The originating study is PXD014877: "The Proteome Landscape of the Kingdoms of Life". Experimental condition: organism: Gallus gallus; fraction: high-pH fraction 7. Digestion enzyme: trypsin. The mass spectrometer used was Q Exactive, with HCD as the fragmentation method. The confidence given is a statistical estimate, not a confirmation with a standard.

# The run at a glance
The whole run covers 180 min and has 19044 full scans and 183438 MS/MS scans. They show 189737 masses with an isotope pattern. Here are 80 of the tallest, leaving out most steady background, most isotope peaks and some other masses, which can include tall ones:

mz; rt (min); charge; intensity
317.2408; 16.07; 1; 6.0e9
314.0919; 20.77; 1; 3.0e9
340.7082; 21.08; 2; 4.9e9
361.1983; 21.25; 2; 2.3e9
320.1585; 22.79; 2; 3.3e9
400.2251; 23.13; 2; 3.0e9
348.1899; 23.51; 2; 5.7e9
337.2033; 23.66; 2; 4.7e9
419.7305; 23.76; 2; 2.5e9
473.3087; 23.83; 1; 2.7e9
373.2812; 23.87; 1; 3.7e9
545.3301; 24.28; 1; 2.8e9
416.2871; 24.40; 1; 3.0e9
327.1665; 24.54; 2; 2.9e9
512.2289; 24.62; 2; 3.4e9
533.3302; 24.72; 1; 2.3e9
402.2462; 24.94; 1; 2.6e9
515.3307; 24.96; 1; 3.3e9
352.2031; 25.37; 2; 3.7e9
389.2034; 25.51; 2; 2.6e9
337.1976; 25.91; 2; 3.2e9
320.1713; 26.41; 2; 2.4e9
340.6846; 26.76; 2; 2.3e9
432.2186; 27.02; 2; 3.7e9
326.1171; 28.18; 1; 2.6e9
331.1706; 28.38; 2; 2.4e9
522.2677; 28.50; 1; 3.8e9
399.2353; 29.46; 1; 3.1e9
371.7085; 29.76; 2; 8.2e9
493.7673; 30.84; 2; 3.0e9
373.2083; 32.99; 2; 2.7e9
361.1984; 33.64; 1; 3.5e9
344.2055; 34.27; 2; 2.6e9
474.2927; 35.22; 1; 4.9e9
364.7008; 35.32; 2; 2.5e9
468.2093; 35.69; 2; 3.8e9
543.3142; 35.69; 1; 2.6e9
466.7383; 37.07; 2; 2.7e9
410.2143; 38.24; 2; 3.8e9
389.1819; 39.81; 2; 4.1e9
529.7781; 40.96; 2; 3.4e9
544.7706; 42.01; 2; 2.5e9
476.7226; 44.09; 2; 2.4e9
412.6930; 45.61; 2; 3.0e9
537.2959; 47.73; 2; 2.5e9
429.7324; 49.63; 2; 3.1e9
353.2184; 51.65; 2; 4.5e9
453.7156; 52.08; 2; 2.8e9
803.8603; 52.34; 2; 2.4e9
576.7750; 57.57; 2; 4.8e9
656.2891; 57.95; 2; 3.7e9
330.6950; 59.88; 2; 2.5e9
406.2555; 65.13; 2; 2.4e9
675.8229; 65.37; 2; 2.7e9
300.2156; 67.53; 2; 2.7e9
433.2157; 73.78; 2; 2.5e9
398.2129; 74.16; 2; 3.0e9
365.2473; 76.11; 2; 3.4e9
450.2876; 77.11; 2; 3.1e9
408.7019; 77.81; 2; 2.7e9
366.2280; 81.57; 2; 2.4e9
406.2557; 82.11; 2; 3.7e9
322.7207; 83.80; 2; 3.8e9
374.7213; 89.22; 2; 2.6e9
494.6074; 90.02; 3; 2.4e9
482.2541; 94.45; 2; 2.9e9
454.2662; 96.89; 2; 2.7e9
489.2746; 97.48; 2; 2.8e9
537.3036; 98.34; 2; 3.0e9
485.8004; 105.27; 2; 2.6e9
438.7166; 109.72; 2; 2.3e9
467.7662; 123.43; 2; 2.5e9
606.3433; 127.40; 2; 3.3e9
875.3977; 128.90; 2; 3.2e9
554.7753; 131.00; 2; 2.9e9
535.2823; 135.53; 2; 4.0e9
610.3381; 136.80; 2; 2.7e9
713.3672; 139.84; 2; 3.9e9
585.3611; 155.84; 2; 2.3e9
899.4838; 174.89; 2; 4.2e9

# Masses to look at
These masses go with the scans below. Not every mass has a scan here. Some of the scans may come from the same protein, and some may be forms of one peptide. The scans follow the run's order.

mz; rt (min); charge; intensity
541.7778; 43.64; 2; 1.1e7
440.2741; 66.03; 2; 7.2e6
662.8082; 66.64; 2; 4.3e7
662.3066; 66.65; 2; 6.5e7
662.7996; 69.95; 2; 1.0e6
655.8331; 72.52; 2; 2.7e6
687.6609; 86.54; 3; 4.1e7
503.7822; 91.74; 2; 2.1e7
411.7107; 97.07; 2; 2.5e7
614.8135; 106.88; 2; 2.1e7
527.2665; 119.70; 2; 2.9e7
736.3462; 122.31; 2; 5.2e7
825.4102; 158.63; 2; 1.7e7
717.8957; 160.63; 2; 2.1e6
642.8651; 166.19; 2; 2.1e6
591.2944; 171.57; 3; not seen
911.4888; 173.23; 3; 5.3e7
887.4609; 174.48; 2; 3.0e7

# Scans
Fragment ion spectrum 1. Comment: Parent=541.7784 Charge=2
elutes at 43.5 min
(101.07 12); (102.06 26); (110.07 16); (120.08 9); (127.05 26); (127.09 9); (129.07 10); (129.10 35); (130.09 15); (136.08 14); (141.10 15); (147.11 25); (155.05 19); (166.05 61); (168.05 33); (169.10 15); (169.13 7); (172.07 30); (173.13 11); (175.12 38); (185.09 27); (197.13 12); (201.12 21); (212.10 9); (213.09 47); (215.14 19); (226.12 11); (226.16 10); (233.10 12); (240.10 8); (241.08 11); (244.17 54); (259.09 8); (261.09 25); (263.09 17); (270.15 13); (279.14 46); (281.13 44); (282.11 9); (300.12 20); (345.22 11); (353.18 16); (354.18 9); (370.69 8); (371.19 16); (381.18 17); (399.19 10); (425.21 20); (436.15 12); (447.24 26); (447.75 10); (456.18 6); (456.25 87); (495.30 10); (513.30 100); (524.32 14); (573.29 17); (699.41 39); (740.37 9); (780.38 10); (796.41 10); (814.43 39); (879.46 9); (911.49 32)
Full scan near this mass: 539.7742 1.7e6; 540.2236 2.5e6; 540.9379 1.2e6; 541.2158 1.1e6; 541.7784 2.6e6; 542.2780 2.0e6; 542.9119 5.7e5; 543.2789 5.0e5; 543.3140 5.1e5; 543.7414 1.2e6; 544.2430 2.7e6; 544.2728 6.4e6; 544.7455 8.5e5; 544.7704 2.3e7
Matches: {"GNPDSVPATPK": "high, 99%"}
Source protein: Nuclear valosin-containing protein-like (NVL, A0A8V0YYD7)
Peaks accounted for: [(513.30, "y5"), (456.25, "y9++"), (244.17, "y2"), (814.43, "y8"), (699.41, "y7"), (129.10, "y1-H2O"), (911.49, "y9"), (172.07, "b2"), (447.24, "y9-H2O++"), (147.11, "y1"), (300.12, "PDS internal"), (155.05, "b2-NH3"), (130.09, "y1-NH3"), (270.15, "PAT internal"), (345.22, "y3"), (399.19, "PDSV internal"), (226.16, "y2-H2O"), (495.30, "y5-H2O"), (282.11, "PDS-H2O internal")]

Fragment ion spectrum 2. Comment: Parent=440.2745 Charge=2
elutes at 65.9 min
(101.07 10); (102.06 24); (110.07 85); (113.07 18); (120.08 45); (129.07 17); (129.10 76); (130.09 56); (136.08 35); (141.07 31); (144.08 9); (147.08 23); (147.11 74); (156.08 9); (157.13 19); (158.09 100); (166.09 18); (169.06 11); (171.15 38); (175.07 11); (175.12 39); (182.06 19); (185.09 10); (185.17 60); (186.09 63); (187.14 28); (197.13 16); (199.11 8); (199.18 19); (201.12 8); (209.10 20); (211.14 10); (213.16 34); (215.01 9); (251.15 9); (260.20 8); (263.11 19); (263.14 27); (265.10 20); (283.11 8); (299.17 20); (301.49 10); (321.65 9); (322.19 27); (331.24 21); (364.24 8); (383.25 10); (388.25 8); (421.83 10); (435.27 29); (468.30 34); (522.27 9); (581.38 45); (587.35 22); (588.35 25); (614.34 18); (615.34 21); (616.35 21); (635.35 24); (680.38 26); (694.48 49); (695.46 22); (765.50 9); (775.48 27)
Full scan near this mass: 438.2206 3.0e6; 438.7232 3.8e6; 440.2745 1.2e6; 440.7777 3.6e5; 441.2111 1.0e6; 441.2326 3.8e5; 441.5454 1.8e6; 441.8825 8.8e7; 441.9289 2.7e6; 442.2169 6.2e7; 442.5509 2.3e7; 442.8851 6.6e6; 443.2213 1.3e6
Matches: {"NALIHALK": "high, 99%"}
Source protein: Ribonuclease L (RNASEL, A0A8V0XZ22)
Peaks accounted for: [(158.09, "a2"), (110.07, "immonium H"), (129.10, "y1-H2O"), (147.11, "y1"), (186.09, "b2"), (130.09, "y1-NH3"), (581.38, "y5"), (468.30, "y4"), (435.27, "ALIH internal"), (322.19, "IHA internal"), (331.24, "y3"), (299.17, "b3"), (169.06, "b2-NH3"), (383.25, "y7++"), (765.50, "y7"), (260.20, "y2"), (364.24, "LIH internal")]

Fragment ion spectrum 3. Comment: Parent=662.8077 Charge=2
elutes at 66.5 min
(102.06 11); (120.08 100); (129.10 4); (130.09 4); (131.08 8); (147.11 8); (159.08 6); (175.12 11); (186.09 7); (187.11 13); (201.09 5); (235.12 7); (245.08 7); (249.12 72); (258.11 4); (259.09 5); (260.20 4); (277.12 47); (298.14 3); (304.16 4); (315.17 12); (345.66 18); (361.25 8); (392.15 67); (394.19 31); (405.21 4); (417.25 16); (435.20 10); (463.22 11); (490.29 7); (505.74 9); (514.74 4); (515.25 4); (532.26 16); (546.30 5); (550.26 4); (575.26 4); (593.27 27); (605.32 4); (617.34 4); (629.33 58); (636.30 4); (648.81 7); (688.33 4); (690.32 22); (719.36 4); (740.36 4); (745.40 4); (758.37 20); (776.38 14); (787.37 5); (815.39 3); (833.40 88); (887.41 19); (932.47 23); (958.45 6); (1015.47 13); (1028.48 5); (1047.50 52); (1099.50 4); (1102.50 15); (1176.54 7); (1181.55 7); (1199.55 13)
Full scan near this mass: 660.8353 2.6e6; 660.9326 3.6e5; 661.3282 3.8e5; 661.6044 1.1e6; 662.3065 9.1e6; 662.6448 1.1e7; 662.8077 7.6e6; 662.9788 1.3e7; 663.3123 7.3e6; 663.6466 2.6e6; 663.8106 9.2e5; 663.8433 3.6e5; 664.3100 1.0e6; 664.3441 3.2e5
Matches: {"FEDVGGNDETLK with an M+1 precursor": "high, 99%"}
Source protein: Nuclear valosin-containing protein-like (NVL, A0A8V0YYD7)
Peaks accounted for: [(120.08, "immonium F"), (833.40, "y8"), (249.12, "a2"), (392.15, "b3"), (1047.50, "y10"), (277.12, "b2"), (932.47, "y9"), (758.37, "y7-H2O"), (776.38, "y7"), (102.06, "immonium E"), (361.25, "y3"), (147.11, "y1"), (245.08, "ED internal"), (1176.54, "y11"), (490.29, "y4"), (260.20, "y2"), (515.25, "y10-H2O++"), (719.36, "y6"), (129.10, "y1-H2O"), (130.09, "y1-NH3"), (605.32, "y5"), (815.39, "y8-H2O")]

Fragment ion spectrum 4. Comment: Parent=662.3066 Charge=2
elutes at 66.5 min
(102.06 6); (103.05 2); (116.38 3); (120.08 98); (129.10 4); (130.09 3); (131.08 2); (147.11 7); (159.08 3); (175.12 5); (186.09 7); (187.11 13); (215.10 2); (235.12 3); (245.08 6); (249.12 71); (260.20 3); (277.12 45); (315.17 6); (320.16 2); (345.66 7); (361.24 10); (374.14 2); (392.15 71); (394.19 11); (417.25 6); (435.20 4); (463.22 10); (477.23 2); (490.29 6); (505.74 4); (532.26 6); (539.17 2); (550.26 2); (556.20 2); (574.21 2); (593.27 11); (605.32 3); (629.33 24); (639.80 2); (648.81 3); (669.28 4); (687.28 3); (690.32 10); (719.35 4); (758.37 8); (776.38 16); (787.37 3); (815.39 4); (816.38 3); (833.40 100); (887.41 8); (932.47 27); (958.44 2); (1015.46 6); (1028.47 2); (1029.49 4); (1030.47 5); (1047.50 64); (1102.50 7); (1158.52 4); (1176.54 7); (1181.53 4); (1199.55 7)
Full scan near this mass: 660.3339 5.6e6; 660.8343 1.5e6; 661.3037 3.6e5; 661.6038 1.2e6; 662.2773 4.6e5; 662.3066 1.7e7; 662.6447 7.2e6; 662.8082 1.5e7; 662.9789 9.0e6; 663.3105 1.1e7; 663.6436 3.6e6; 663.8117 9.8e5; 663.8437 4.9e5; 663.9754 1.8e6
Matches: {"FEDVGGNDETLK": "high, 99%"}
Source protein: Nuclear valosin-containing protein-like (NVL, A0A8V0YYD7)
Peaks accounted for: [(833.40, "y8"), (120.08, "immonium F"), (392.15, "b3"), (249.12, "a2"), (1047.50, "y10"), (277.12, "b2"), (932.47, "y9"), (776.38, "y7"), (187.11, "DV-CO internal"), (361.24, "y3"), (758.37, "y7-H2O"), (147.11, "y1"), (1176.54, "y11"), (490.29, "y4"), (245.08, "ED internal"), (102.06, "immonium E"), (1030.47, "y10-NH3"), (1158.52, "y11-H2O"), (815.39, "y8-H2O"), (129.10, "y1-H2O"), (1029.49, "y10-H2O"), (719.35, "y6"), (605.32, "y5"), (260.20, "y2"), (816.38, "y8-NH3"), (130.09, "y1-NH3"), (215.10, "DV internal"), (374.14, "b3-H2O")]
Probable co-eluting peptide: SAPHAEPPPSGAEEPDLER (3+), giving b2 159.08, y1 175.12, y3 417.25, b6 593.27, y5 629.33, b7 690.32, b8 787.37, y7 887.41, b11 1028.47, y10 1102.50, y11 1199.55

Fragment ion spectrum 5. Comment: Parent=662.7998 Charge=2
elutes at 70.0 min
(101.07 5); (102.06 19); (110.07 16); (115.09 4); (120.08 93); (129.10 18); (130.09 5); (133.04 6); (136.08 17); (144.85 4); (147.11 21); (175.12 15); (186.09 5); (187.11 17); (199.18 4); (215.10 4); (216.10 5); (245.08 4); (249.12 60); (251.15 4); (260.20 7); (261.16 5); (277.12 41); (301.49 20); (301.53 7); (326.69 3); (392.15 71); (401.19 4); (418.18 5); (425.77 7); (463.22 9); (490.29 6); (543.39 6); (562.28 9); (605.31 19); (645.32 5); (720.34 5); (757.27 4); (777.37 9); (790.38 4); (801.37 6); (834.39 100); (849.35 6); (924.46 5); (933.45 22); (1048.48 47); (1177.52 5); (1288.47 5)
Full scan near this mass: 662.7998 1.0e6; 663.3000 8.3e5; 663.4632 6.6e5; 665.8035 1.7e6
Relative to scan 4, this peptide measures about 0.99 Da heavier. The peaks in common include scan 4's b2, b3, y1, y2, y4 and y5. Shifted by that mass: scan 4's y6 to 720.34, y7 to 777.37, y8 to 834.39, y9 to 933.45, y10 to 1048.48.
Matches: {"FEDVGGN(deam)DETLK": "high, 99%"}
Source protein: Nuclear valosin-containing protein-like (NVL, A0A8V0YYD7)
Peaks accounted for: [(834.39, "y8"), (120.08, "immonium F"), (392.15, "b3"), (249.12, "a2"), (1048.48, "y10"), (277.12, "b2"), (933.45, "y9"), (147.11, "y1"), (605.31, "y5"), (102.06, "immonium E"), (129.10, "y1-H2O"), (187.11, "DV-CO internal"), (777.37, "y7"), (260.20, "y2"), (490.29, "y4"), (720.34, "y6"), (1177.52, "y11"), (130.09, "y1-NH3"), (245.08, "ED internal"), (215.10, "DV internal")]

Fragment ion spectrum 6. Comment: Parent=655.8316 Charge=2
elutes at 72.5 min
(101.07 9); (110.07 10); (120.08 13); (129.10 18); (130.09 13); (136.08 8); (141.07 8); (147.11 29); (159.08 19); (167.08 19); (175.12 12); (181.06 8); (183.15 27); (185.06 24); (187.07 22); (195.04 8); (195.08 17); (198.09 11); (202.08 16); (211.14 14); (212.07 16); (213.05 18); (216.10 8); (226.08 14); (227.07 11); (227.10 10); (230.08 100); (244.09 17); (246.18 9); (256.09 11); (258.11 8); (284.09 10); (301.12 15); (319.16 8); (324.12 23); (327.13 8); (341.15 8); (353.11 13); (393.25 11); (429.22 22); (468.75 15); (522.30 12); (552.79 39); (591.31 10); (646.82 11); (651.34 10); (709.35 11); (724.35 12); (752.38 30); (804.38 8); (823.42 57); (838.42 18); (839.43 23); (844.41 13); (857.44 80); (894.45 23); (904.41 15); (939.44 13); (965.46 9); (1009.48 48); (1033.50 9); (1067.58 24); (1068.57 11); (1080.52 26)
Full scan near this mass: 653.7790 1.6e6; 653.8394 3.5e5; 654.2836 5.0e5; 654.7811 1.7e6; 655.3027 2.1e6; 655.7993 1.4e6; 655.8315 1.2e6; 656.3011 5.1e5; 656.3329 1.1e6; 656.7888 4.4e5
Matches: {"QDPLPEDQLQK": "medium, 65%"}
Source protein: Nuclear valosin-containing protein-like (NVL, A0A8V0YYD7), if the peptide is right
Peaks accounted for: [(857.44, "y7"), (147.11, "y1"), (1067.58, "y9"), (324.12, "b3-NH3"), (839.43, "y7-H2O"), (429.22, "y7++"), (129.10, "y1-H2O"), (244.09, "b2"), (226.08, "b2-H2O"), (130.09, "y1-NH3"), (646.82, "prec-H2O++"), (227.07, "b2-NH3"), (101.07, "a1"), (216.10, "a2"), (341.15, "b3")]

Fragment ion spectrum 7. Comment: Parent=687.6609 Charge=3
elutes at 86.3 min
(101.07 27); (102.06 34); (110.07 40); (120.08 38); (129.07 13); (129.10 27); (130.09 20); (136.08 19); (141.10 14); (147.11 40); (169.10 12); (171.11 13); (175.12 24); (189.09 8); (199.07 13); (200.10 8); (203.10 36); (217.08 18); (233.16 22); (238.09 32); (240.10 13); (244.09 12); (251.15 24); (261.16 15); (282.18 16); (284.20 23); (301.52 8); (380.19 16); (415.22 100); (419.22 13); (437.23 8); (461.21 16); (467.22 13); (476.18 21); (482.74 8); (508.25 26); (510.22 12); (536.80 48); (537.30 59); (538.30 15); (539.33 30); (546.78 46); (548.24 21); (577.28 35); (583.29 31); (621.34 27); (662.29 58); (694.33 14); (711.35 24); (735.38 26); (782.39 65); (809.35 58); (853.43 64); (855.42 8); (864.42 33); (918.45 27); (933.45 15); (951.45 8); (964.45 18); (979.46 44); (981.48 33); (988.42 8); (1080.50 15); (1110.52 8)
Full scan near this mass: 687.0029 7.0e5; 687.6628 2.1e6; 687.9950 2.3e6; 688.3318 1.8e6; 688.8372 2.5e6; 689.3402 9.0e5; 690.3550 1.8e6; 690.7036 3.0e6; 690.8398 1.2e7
Matches: {"LHEQLNESEQAAQC(cam)YIK": "high, 99%"}
Source protein: Cyclosome subunit 8 (CDC23, A0A1L1RXQ1)
Peaks accounted for: [(782.39, "y6"), (853.43, "y7"), (147.11, "y1"), (110.07, "immonium H"), (102.06, "immonium E"), (864.42, "b7"), (981.48, "y8"), (583.29, "y4"), (621.34, "b5"), (129.10, "y1-H2O"), (101.07, "immonium Q"), (508.25, "b4"), (735.38, "b6"), (711.35, "y5"), (251.15, "b2"), (130.09, "y1-NH3"), (136.08, "immonium Y"), (964.45, "y8-NH3"), (380.19, "b3"), (933.45, "b8-H2O"), (1080.50, "b9"), (694.33, "y5-NH3"), (467.22, "b8-H2O++"), (1110.52, "y9"), (951.45, "b8")]

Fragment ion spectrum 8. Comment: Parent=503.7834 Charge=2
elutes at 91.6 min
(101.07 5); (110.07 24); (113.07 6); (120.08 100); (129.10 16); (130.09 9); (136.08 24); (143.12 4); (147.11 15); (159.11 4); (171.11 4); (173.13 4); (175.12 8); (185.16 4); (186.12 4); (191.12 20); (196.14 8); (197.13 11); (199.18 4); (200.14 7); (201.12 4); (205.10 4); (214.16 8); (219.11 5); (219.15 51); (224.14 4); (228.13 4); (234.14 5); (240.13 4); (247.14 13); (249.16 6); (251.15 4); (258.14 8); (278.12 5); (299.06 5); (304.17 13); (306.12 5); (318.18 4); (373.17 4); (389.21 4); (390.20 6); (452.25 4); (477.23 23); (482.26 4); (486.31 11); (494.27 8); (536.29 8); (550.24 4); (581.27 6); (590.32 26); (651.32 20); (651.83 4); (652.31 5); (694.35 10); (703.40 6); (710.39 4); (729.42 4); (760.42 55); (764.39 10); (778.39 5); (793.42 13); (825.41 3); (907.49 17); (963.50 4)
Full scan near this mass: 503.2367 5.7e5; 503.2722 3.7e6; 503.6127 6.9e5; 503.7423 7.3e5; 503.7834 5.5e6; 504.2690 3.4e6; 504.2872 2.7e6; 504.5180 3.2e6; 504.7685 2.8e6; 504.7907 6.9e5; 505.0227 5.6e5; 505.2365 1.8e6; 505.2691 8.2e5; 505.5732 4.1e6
Matches: {"VFGIISNEK": "high, 99%"}
Source protein: Nuclear valosin-containing protein-like (NVL, A0A8V0YYD7)
Peaks accounted for: [(120.08, "immonium F"), (760.42, "y7"), (219.15, "a2"), (590.32, "y5"), (477.23, "y4"), (907.49, "y8"), (129.10, "y1-H2O"), (147.11, "y1"), (304.17, "b3"), (247.14, "b2"), (130.09, "y1-NH3"), (258.14, "y2-H2O"), (390.20, "y3"), (703.40, "y6"), (201.12, "IS internal"), (171.11, "GI internal"), (173.13, "IS-CO internal"), (318.18, "FGI internal"), (205.10, "FG internal"), (143.12, "GI-CO internal"), (373.17, "y3-NH3")]

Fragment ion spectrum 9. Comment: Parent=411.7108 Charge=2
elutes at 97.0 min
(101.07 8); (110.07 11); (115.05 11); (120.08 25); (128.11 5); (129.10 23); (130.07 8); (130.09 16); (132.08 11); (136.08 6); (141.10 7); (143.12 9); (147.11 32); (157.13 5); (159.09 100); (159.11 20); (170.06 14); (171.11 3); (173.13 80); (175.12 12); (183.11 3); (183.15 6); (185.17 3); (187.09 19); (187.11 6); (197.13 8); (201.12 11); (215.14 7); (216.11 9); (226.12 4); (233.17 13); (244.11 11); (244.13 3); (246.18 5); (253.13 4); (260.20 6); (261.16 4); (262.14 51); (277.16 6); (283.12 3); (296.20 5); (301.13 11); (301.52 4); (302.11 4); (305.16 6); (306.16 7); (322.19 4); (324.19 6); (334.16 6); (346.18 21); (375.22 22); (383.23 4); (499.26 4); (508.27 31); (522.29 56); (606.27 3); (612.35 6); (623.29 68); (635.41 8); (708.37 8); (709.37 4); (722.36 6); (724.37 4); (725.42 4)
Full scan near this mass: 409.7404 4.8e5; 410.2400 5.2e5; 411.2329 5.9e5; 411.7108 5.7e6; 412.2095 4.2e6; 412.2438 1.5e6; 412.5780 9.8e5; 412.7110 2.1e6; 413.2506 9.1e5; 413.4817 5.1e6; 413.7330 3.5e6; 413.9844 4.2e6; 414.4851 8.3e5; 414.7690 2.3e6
Matches: {"GGWFIDK": "high, 98%"}
Source protein: Nuclear valosin-containing protein-like (NVL, A0A8V0YYD7)
Peaks accounted for: [(159.09, "immonium W"), (522.29, "y4"), (262.14, "y2"), (147.11, "y1"), (120.08, "immonium F"), (129.10, "y1-H2O"), (375.22, "y3"), (346.18, "y5-NH3++"), (130.09, "y1-NH3"), (233.17, "FI-CO internal"), (115.05, "b2"), (301.13, "b3"), (244.11, "GW internal"), (216.11, "GW-CO internal"), (708.37, "y5"), (306.16, "WF-CO internal"), (334.16, "WF internal"), (261.16, "FI internal"), (244.13, "y2-H2O"), (283.12, "b3-H2O")]

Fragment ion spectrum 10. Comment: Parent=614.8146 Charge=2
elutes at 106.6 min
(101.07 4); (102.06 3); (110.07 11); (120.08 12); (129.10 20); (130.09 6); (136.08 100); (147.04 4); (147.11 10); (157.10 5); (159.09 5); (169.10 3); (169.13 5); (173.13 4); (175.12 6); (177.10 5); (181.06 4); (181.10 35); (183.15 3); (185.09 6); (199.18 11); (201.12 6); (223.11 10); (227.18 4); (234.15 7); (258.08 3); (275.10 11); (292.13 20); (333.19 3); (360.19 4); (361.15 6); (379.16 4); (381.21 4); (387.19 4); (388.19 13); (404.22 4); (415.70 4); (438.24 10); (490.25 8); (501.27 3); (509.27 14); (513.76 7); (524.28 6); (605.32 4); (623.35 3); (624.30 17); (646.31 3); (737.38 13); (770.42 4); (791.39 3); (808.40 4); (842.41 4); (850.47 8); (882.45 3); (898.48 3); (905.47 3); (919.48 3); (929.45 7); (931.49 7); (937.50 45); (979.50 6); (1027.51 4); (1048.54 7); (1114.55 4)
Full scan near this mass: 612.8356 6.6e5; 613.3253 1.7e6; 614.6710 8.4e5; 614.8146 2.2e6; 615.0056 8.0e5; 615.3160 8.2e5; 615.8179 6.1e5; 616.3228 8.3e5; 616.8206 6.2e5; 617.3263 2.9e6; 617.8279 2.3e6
Matches: {"YQSLIDAGFSK": "high, 99%"}
Source protein: Cyclosome subunit 8 (CDC23, A0A1L1RXQ1)
Peaks accounted for: [(136.08, "immonium Y"), (937.50, "y9"), (129.10, "y1-H2O"), (292.13, "b2"), (624.30, "y6"), (509.27, "y5"), (737.38, "y7"), (120.08, "immonium F"), (199.18, "LI-CO internal"), (275.10, "b2-NH3"), (438.24, "y4"), (147.11, "y1"), (850.47, "y8"), (234.15, "y2"), (1048.54, "y10-NH3"), (524.28, "y10-H2O++"), (130.09, "y1-NH3"), (201.12, "SL internal"), (361.15, "b3-H2O"), (381.21, "y3"), (379.16, "b3"), (173.13, "SL-CO internal"), (360.19, "y7-H2O++"), (227.18, "LI internal"), (101.07, "immonium Q"), (791.39, "b7"), (919.48, "y9-H2O")]

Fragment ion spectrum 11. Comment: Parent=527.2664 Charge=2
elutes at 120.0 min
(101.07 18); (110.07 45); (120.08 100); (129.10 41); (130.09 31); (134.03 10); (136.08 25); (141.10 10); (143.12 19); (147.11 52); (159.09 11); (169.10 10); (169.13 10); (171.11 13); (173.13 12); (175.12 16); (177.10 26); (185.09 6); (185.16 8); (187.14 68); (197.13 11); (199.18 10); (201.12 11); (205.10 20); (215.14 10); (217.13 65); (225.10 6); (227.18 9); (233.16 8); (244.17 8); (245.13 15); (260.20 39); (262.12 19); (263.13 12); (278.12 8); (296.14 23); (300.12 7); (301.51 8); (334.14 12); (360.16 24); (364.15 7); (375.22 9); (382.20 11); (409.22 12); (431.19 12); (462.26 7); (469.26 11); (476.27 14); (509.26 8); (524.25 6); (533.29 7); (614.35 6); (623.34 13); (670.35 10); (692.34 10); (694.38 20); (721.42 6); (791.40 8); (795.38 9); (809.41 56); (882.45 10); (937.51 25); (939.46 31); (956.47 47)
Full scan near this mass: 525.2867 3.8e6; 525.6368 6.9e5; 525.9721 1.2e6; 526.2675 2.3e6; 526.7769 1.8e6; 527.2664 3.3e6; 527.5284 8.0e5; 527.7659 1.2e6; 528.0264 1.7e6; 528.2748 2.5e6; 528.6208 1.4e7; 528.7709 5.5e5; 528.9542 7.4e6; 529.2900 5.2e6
Matches: {"PFDAFTDLK": "fairly high, 90%"}
Peaks accounted for: [(120.08, "immonium F"), (217.13, "a2"), (809.41, "y7"), (147.11, "y1"), (956.47, "y8"), (129.10, "y1-H2O"), (260.20, "y2"), (130.09, "y1-NH3"), (360.16, "b3"), (694.38, "y6"), (245.13, "b2"), (476.27, "y4"), (623.34, "y5"), (334.14, "FDA internal"), (431.19, "b4"), (375.22, "y3"), (791.40, "y7-H2O"), (364.15, "FTD internal")]

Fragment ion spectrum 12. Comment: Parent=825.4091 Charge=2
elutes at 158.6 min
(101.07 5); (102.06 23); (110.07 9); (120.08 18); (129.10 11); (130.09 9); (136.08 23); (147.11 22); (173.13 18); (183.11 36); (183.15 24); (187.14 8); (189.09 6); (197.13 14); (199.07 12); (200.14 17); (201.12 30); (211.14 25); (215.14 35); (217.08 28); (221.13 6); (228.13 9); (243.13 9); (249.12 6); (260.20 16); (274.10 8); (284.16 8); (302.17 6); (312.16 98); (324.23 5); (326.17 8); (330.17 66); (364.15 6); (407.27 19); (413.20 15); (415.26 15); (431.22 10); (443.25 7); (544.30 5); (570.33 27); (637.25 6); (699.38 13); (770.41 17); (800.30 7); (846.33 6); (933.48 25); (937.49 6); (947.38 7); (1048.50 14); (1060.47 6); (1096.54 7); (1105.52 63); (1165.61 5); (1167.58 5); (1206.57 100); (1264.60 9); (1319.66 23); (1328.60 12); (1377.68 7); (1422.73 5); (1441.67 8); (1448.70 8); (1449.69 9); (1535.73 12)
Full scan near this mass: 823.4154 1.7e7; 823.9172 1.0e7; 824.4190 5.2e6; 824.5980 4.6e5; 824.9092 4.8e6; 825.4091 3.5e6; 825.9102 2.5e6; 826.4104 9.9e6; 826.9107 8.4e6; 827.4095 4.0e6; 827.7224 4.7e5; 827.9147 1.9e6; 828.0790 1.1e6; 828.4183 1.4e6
Matches: {"ISEITGDYAEYFLK with an M+1 precursor": "high, 99%"}
Source protein: Ribonuclease L (RNASEL, A0A8V0XZ22)
Peaks accounted for: [(1206.57, "y10"), (312.16, "b3-H2O"), (330.17, "b3"), (1105.52, "y9"), (183.11, "b2-H2O"), (215.14, "IT internal"), (201.12, "b2"), (217.08, "SE internal"), (570.33, "y4"), (933.48, "y7"), (1319.66, "y11"), (102.06, "immonium E"), (136.08, "immonium Y"), (147.11, "y1"), (407.27, "y3"), (173.13, "a2"), (120.08, "immonium F"), (770.41, "y6"), (260.20, "y2"), (415.26, "a4"), (197.13, "IT-H2O internal"), (1048.50, "y8"), (699.38, "y5"), (1535.73, "y13"), (199.07, "SE-H2O internal"), (129.10, "y1-H2O"), (431.22, "SEIT internal"), (243.13, "EI internal"), (130.09, "y1-NH3"), (1449.69, "y12 13C"), (1448.70, "y12"), (274.10, "TGD internal"), (187.14, "IT-CO internal"), (443.25, "b4"), (364.15, "YAE internal"), (302.17, "a3"), (189.09, "SE-CO internal"), (544.30, "b5")]

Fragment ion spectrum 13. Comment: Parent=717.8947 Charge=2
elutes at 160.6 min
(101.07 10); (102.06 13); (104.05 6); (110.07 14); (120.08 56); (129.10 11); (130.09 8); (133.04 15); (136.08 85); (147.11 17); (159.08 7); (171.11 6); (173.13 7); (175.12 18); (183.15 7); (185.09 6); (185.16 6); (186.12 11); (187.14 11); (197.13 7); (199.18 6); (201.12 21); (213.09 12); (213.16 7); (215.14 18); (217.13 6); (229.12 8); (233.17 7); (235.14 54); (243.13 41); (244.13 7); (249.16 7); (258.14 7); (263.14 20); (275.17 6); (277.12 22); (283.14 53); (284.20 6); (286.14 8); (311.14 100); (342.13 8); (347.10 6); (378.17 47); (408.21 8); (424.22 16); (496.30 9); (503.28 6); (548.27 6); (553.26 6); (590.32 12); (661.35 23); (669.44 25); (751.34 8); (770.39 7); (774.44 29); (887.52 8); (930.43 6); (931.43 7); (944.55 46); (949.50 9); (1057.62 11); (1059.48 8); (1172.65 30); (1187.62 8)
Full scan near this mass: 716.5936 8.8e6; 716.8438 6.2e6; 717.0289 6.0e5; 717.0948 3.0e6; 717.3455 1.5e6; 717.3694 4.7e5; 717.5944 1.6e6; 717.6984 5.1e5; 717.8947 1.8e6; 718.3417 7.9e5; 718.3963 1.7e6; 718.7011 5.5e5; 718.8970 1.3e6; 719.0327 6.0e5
Matches: {"YVDIGILASDLQK": "high, 99%"}
Source protein: Nuclear valosin-containing protein-like (NVL, A0A8V0YYD7)
Peaks accounted for: [(136.08, "immonium Y"), (235.14, "a2"), (378.17, "b3"), (944.55, "y9"), (1172.65, "y11"), (774.44, "b7"), (661.35, "b6"), (263.14, "b2"), (147.11, "y1"), (590.32, "y5"), (129.10, "y1-H2O"), (1057.62, "y10"), (101.07, "immonium Q"), (887.52, "y8"), (130.09, "y1-NH3"), (286.14, "DIG internal"), (258.14, "y2-NH3"), (275.17, "y2"), (503.28, "y4"), (284.20, "IGI internal"), (548.27, "b5")]

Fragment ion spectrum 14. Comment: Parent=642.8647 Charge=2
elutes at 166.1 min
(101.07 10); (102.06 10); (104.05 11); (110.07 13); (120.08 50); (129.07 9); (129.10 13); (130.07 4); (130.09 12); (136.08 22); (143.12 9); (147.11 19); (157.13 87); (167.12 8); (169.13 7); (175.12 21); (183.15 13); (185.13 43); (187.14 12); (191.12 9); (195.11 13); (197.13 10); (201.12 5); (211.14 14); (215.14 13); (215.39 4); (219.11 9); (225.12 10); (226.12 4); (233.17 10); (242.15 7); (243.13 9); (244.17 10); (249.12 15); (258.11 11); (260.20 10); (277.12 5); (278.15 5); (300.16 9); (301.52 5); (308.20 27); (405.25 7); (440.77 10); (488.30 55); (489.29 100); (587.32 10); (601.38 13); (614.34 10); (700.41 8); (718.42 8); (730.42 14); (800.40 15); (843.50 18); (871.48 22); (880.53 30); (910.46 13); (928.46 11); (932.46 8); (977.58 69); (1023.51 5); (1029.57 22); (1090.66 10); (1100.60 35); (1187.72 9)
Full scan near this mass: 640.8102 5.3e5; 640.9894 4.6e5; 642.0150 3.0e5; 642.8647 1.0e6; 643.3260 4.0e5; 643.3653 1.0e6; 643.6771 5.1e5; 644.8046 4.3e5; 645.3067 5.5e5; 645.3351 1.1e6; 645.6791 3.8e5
Matches: {"AIAGELELPMLK": "high, 99%"}
Source protein: Nuclear valosin-containing protein-like (NVL, A0A8V0YYD7)
Peaks accounted for: [(157.13, "a2"), (185.13, "b2"), (1100.60, "y10"), (1029.57, "y9"), (147.11, "y1"), (843.50, "y7"), (730.42, "y6"), (129.10, "y1-H2O"), (601.38, "y5"), (130.09, "y1-NH3"), (104.05, "immonium M"), (258.11, "AGE internal"), (260.20, "y2"), (102.06, "immonium E"), (300.16, "GEL internal"), (167.12, "b2-H2O"), (242.15, "IAG internal")]

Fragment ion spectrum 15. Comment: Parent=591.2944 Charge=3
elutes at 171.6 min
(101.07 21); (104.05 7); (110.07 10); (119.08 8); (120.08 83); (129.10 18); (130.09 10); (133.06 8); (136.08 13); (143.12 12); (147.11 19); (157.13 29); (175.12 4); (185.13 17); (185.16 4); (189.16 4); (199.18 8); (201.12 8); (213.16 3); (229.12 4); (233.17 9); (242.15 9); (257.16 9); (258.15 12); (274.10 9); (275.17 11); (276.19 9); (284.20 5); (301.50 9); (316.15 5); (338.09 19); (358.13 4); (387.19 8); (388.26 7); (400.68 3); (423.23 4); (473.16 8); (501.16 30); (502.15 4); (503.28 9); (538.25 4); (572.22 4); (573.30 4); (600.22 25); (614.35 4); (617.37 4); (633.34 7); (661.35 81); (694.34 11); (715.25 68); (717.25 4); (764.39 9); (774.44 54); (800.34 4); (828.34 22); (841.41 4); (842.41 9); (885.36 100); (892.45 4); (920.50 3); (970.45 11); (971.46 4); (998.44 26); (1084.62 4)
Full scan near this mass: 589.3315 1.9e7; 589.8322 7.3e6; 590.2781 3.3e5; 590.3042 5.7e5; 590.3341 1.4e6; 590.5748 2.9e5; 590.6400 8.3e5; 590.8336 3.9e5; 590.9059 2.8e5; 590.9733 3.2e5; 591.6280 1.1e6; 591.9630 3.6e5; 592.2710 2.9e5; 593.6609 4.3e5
Compared with scan 13, this peptide measures about 337.09 Da heavier. Recurring here: scan 13's y1, y2 and y4. Shifted by that mass: that scan's b2 to 600.22 (b5 here), b3 to 715.25 (b6 here), b5 to 885.36 (b8 here), b6 to 998.44 (b9 here).
Matches: {"C(pyrocam)GHYVDIGILASDLQK": "medium, 70%"}
Source protein: Nuclear valosin-containing protein-like (NVL, A0A8V0YYD7), if the peptide is right
Peaks accounted for: [(885.36, "b8"), (661.35, "y6"), (715.25, "b6"), (774.44, "y7"), (501.16, "b4"), (157.13, "LA-CO internal"), (998.44, "b9"), (600.22, "b5"), (828.34, "b7"), (101.07, "immonium Q"), (338.09, "b3"), (147.11, "y1"), (129.10, "y1-H2O"), (185.13, "LA internal"), (136.08, "immonium Y"), (258.15, "y2-NH3"), (275.17, "y2"), (970.45, "a9"), (130.09, "y1-NH3"), (110.07, "immonium H"), (503.28, "y4"), (257.16, "y2-H2O"), (242.15, "LQ internal"), (274.10, "ASD internal"), (201.12, "DI-CO internal"), (387.19, "LASD internal"), (473.16, "a4"), (388.26, "y3"), (316.15, "SDL internal"), (284.20, "IGI internal"), (229.12, "DI internal"), (800.34, "a7"), (358.13, "b6++")]

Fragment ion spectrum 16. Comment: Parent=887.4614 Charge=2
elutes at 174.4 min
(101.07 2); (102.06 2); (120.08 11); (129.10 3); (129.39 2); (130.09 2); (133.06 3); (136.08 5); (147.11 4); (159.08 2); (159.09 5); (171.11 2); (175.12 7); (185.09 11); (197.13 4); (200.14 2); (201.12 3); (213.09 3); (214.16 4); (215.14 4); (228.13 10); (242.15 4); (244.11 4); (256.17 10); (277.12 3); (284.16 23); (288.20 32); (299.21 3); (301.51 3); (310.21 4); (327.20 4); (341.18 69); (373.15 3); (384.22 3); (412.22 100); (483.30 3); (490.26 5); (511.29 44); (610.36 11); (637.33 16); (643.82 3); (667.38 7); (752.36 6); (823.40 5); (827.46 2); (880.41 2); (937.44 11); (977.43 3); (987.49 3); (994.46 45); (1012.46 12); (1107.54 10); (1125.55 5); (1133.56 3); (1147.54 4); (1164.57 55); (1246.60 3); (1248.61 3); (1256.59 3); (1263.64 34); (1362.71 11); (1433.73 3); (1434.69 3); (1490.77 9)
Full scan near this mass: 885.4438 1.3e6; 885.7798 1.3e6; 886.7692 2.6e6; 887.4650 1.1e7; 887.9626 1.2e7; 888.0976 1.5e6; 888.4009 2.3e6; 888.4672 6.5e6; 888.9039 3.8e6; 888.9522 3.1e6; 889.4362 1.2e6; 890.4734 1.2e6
Matches: {"(ac)-AAVGAVVGLGNADFSDLR": "high, 99%"}
Source protein: Cyclosome subunit 8 (CDC23, A0A1L1RXQ1)
Peaks accounted for: [(412.22, "b5"), (341.18, "b4"), (1164.57, "y11"), (994.46, "y9"), (511.29, "b6"), (1263.64, "y12"), (288.20, "y2"), (284.16, "b3"), (637.33, "y5"), (937.44, "y8"), (185.09, "b2"), (610.36, "b7"), (1362.71, "y13"), (120.08, "immonium F"), (1107.54, "y10"), (256.17, "a3"), (228.13, "AVG internal"), (1490.77, "y15"), (667.38, "b8"), (175.12, "y1"), (752.36, "y6"), (823.40, "y7"), (490.26, "y4"), (1147.54, "y11-NH3"), (327.20, "VGAV internal"), (483.30, "a6"), (977.43, "y9-NH3"), (1433.73, "y14"), (384.22, "a5"), (1246.60, "y12-NH3"), (171.11, "AV internal")]

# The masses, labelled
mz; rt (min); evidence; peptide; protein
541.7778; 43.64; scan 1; GNPDSVPATPK; NVL
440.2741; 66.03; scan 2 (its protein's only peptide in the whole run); NALIHALK; RNASEL (rests on one peptide)
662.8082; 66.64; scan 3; FEDVGGNDETLK with an M+1 precursor; NVL
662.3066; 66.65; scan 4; FEDVGGNDETLK; NVL
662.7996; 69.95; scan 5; FEDVGGN(deam)DETLK; NVL
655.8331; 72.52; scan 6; QDPLPEDQLQK (uncertain); NVL, if the peptide is right
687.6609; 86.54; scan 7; LHEQLNESEQAAQC(cam)YIK; CDC23
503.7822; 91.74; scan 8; VFGIISNEK; NVL
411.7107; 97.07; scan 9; GGWFIDK; NVL
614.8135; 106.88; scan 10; YQSLIDAGFSK; CDC23
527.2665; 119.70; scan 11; PFDAFTDLK; -
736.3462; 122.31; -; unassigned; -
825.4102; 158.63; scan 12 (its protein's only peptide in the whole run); ISEITGDYAEYFLK with an M+1 precursor; RNASEL (rests on one peptide)
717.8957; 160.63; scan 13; YVDIGILASDLQK; NVL
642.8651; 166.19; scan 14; AIAGELELPMLK; NVL
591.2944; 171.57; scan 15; C(pyrocam)GHYVDIGILASDLQK (uncertain); NVL, if the peptide is right
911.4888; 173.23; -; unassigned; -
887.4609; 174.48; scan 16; (ac)-AAVGAVVGLGNADFSDLR; CDC23

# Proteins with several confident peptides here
- Scans 1, 3, 4, 5, 8, 9, 13 and 14: 6 peptides of Nuclear valosin-containing protein-like (NVL, A0A8V0YYD7). These scans cover residues 29-41, 62-70, 129-139, 171-177, 258-269 and 311-322 of its 858 residues. Scans 6 and 15 may belong here too.
- Scans 2 and 12: 2 peptides of Ribonuclease L (RNASEL, A0A8V0XZ22). These scans cover residues 201-208 and 660-673 of its 703 residues.
- Scans 7, 10 and 16: 3 peptides of Cyclosome subunit 8 (CDC23, A0A1L1RXQ1). These scans cover residues 2-19, 240-250 and 465-481 of its 586 residues.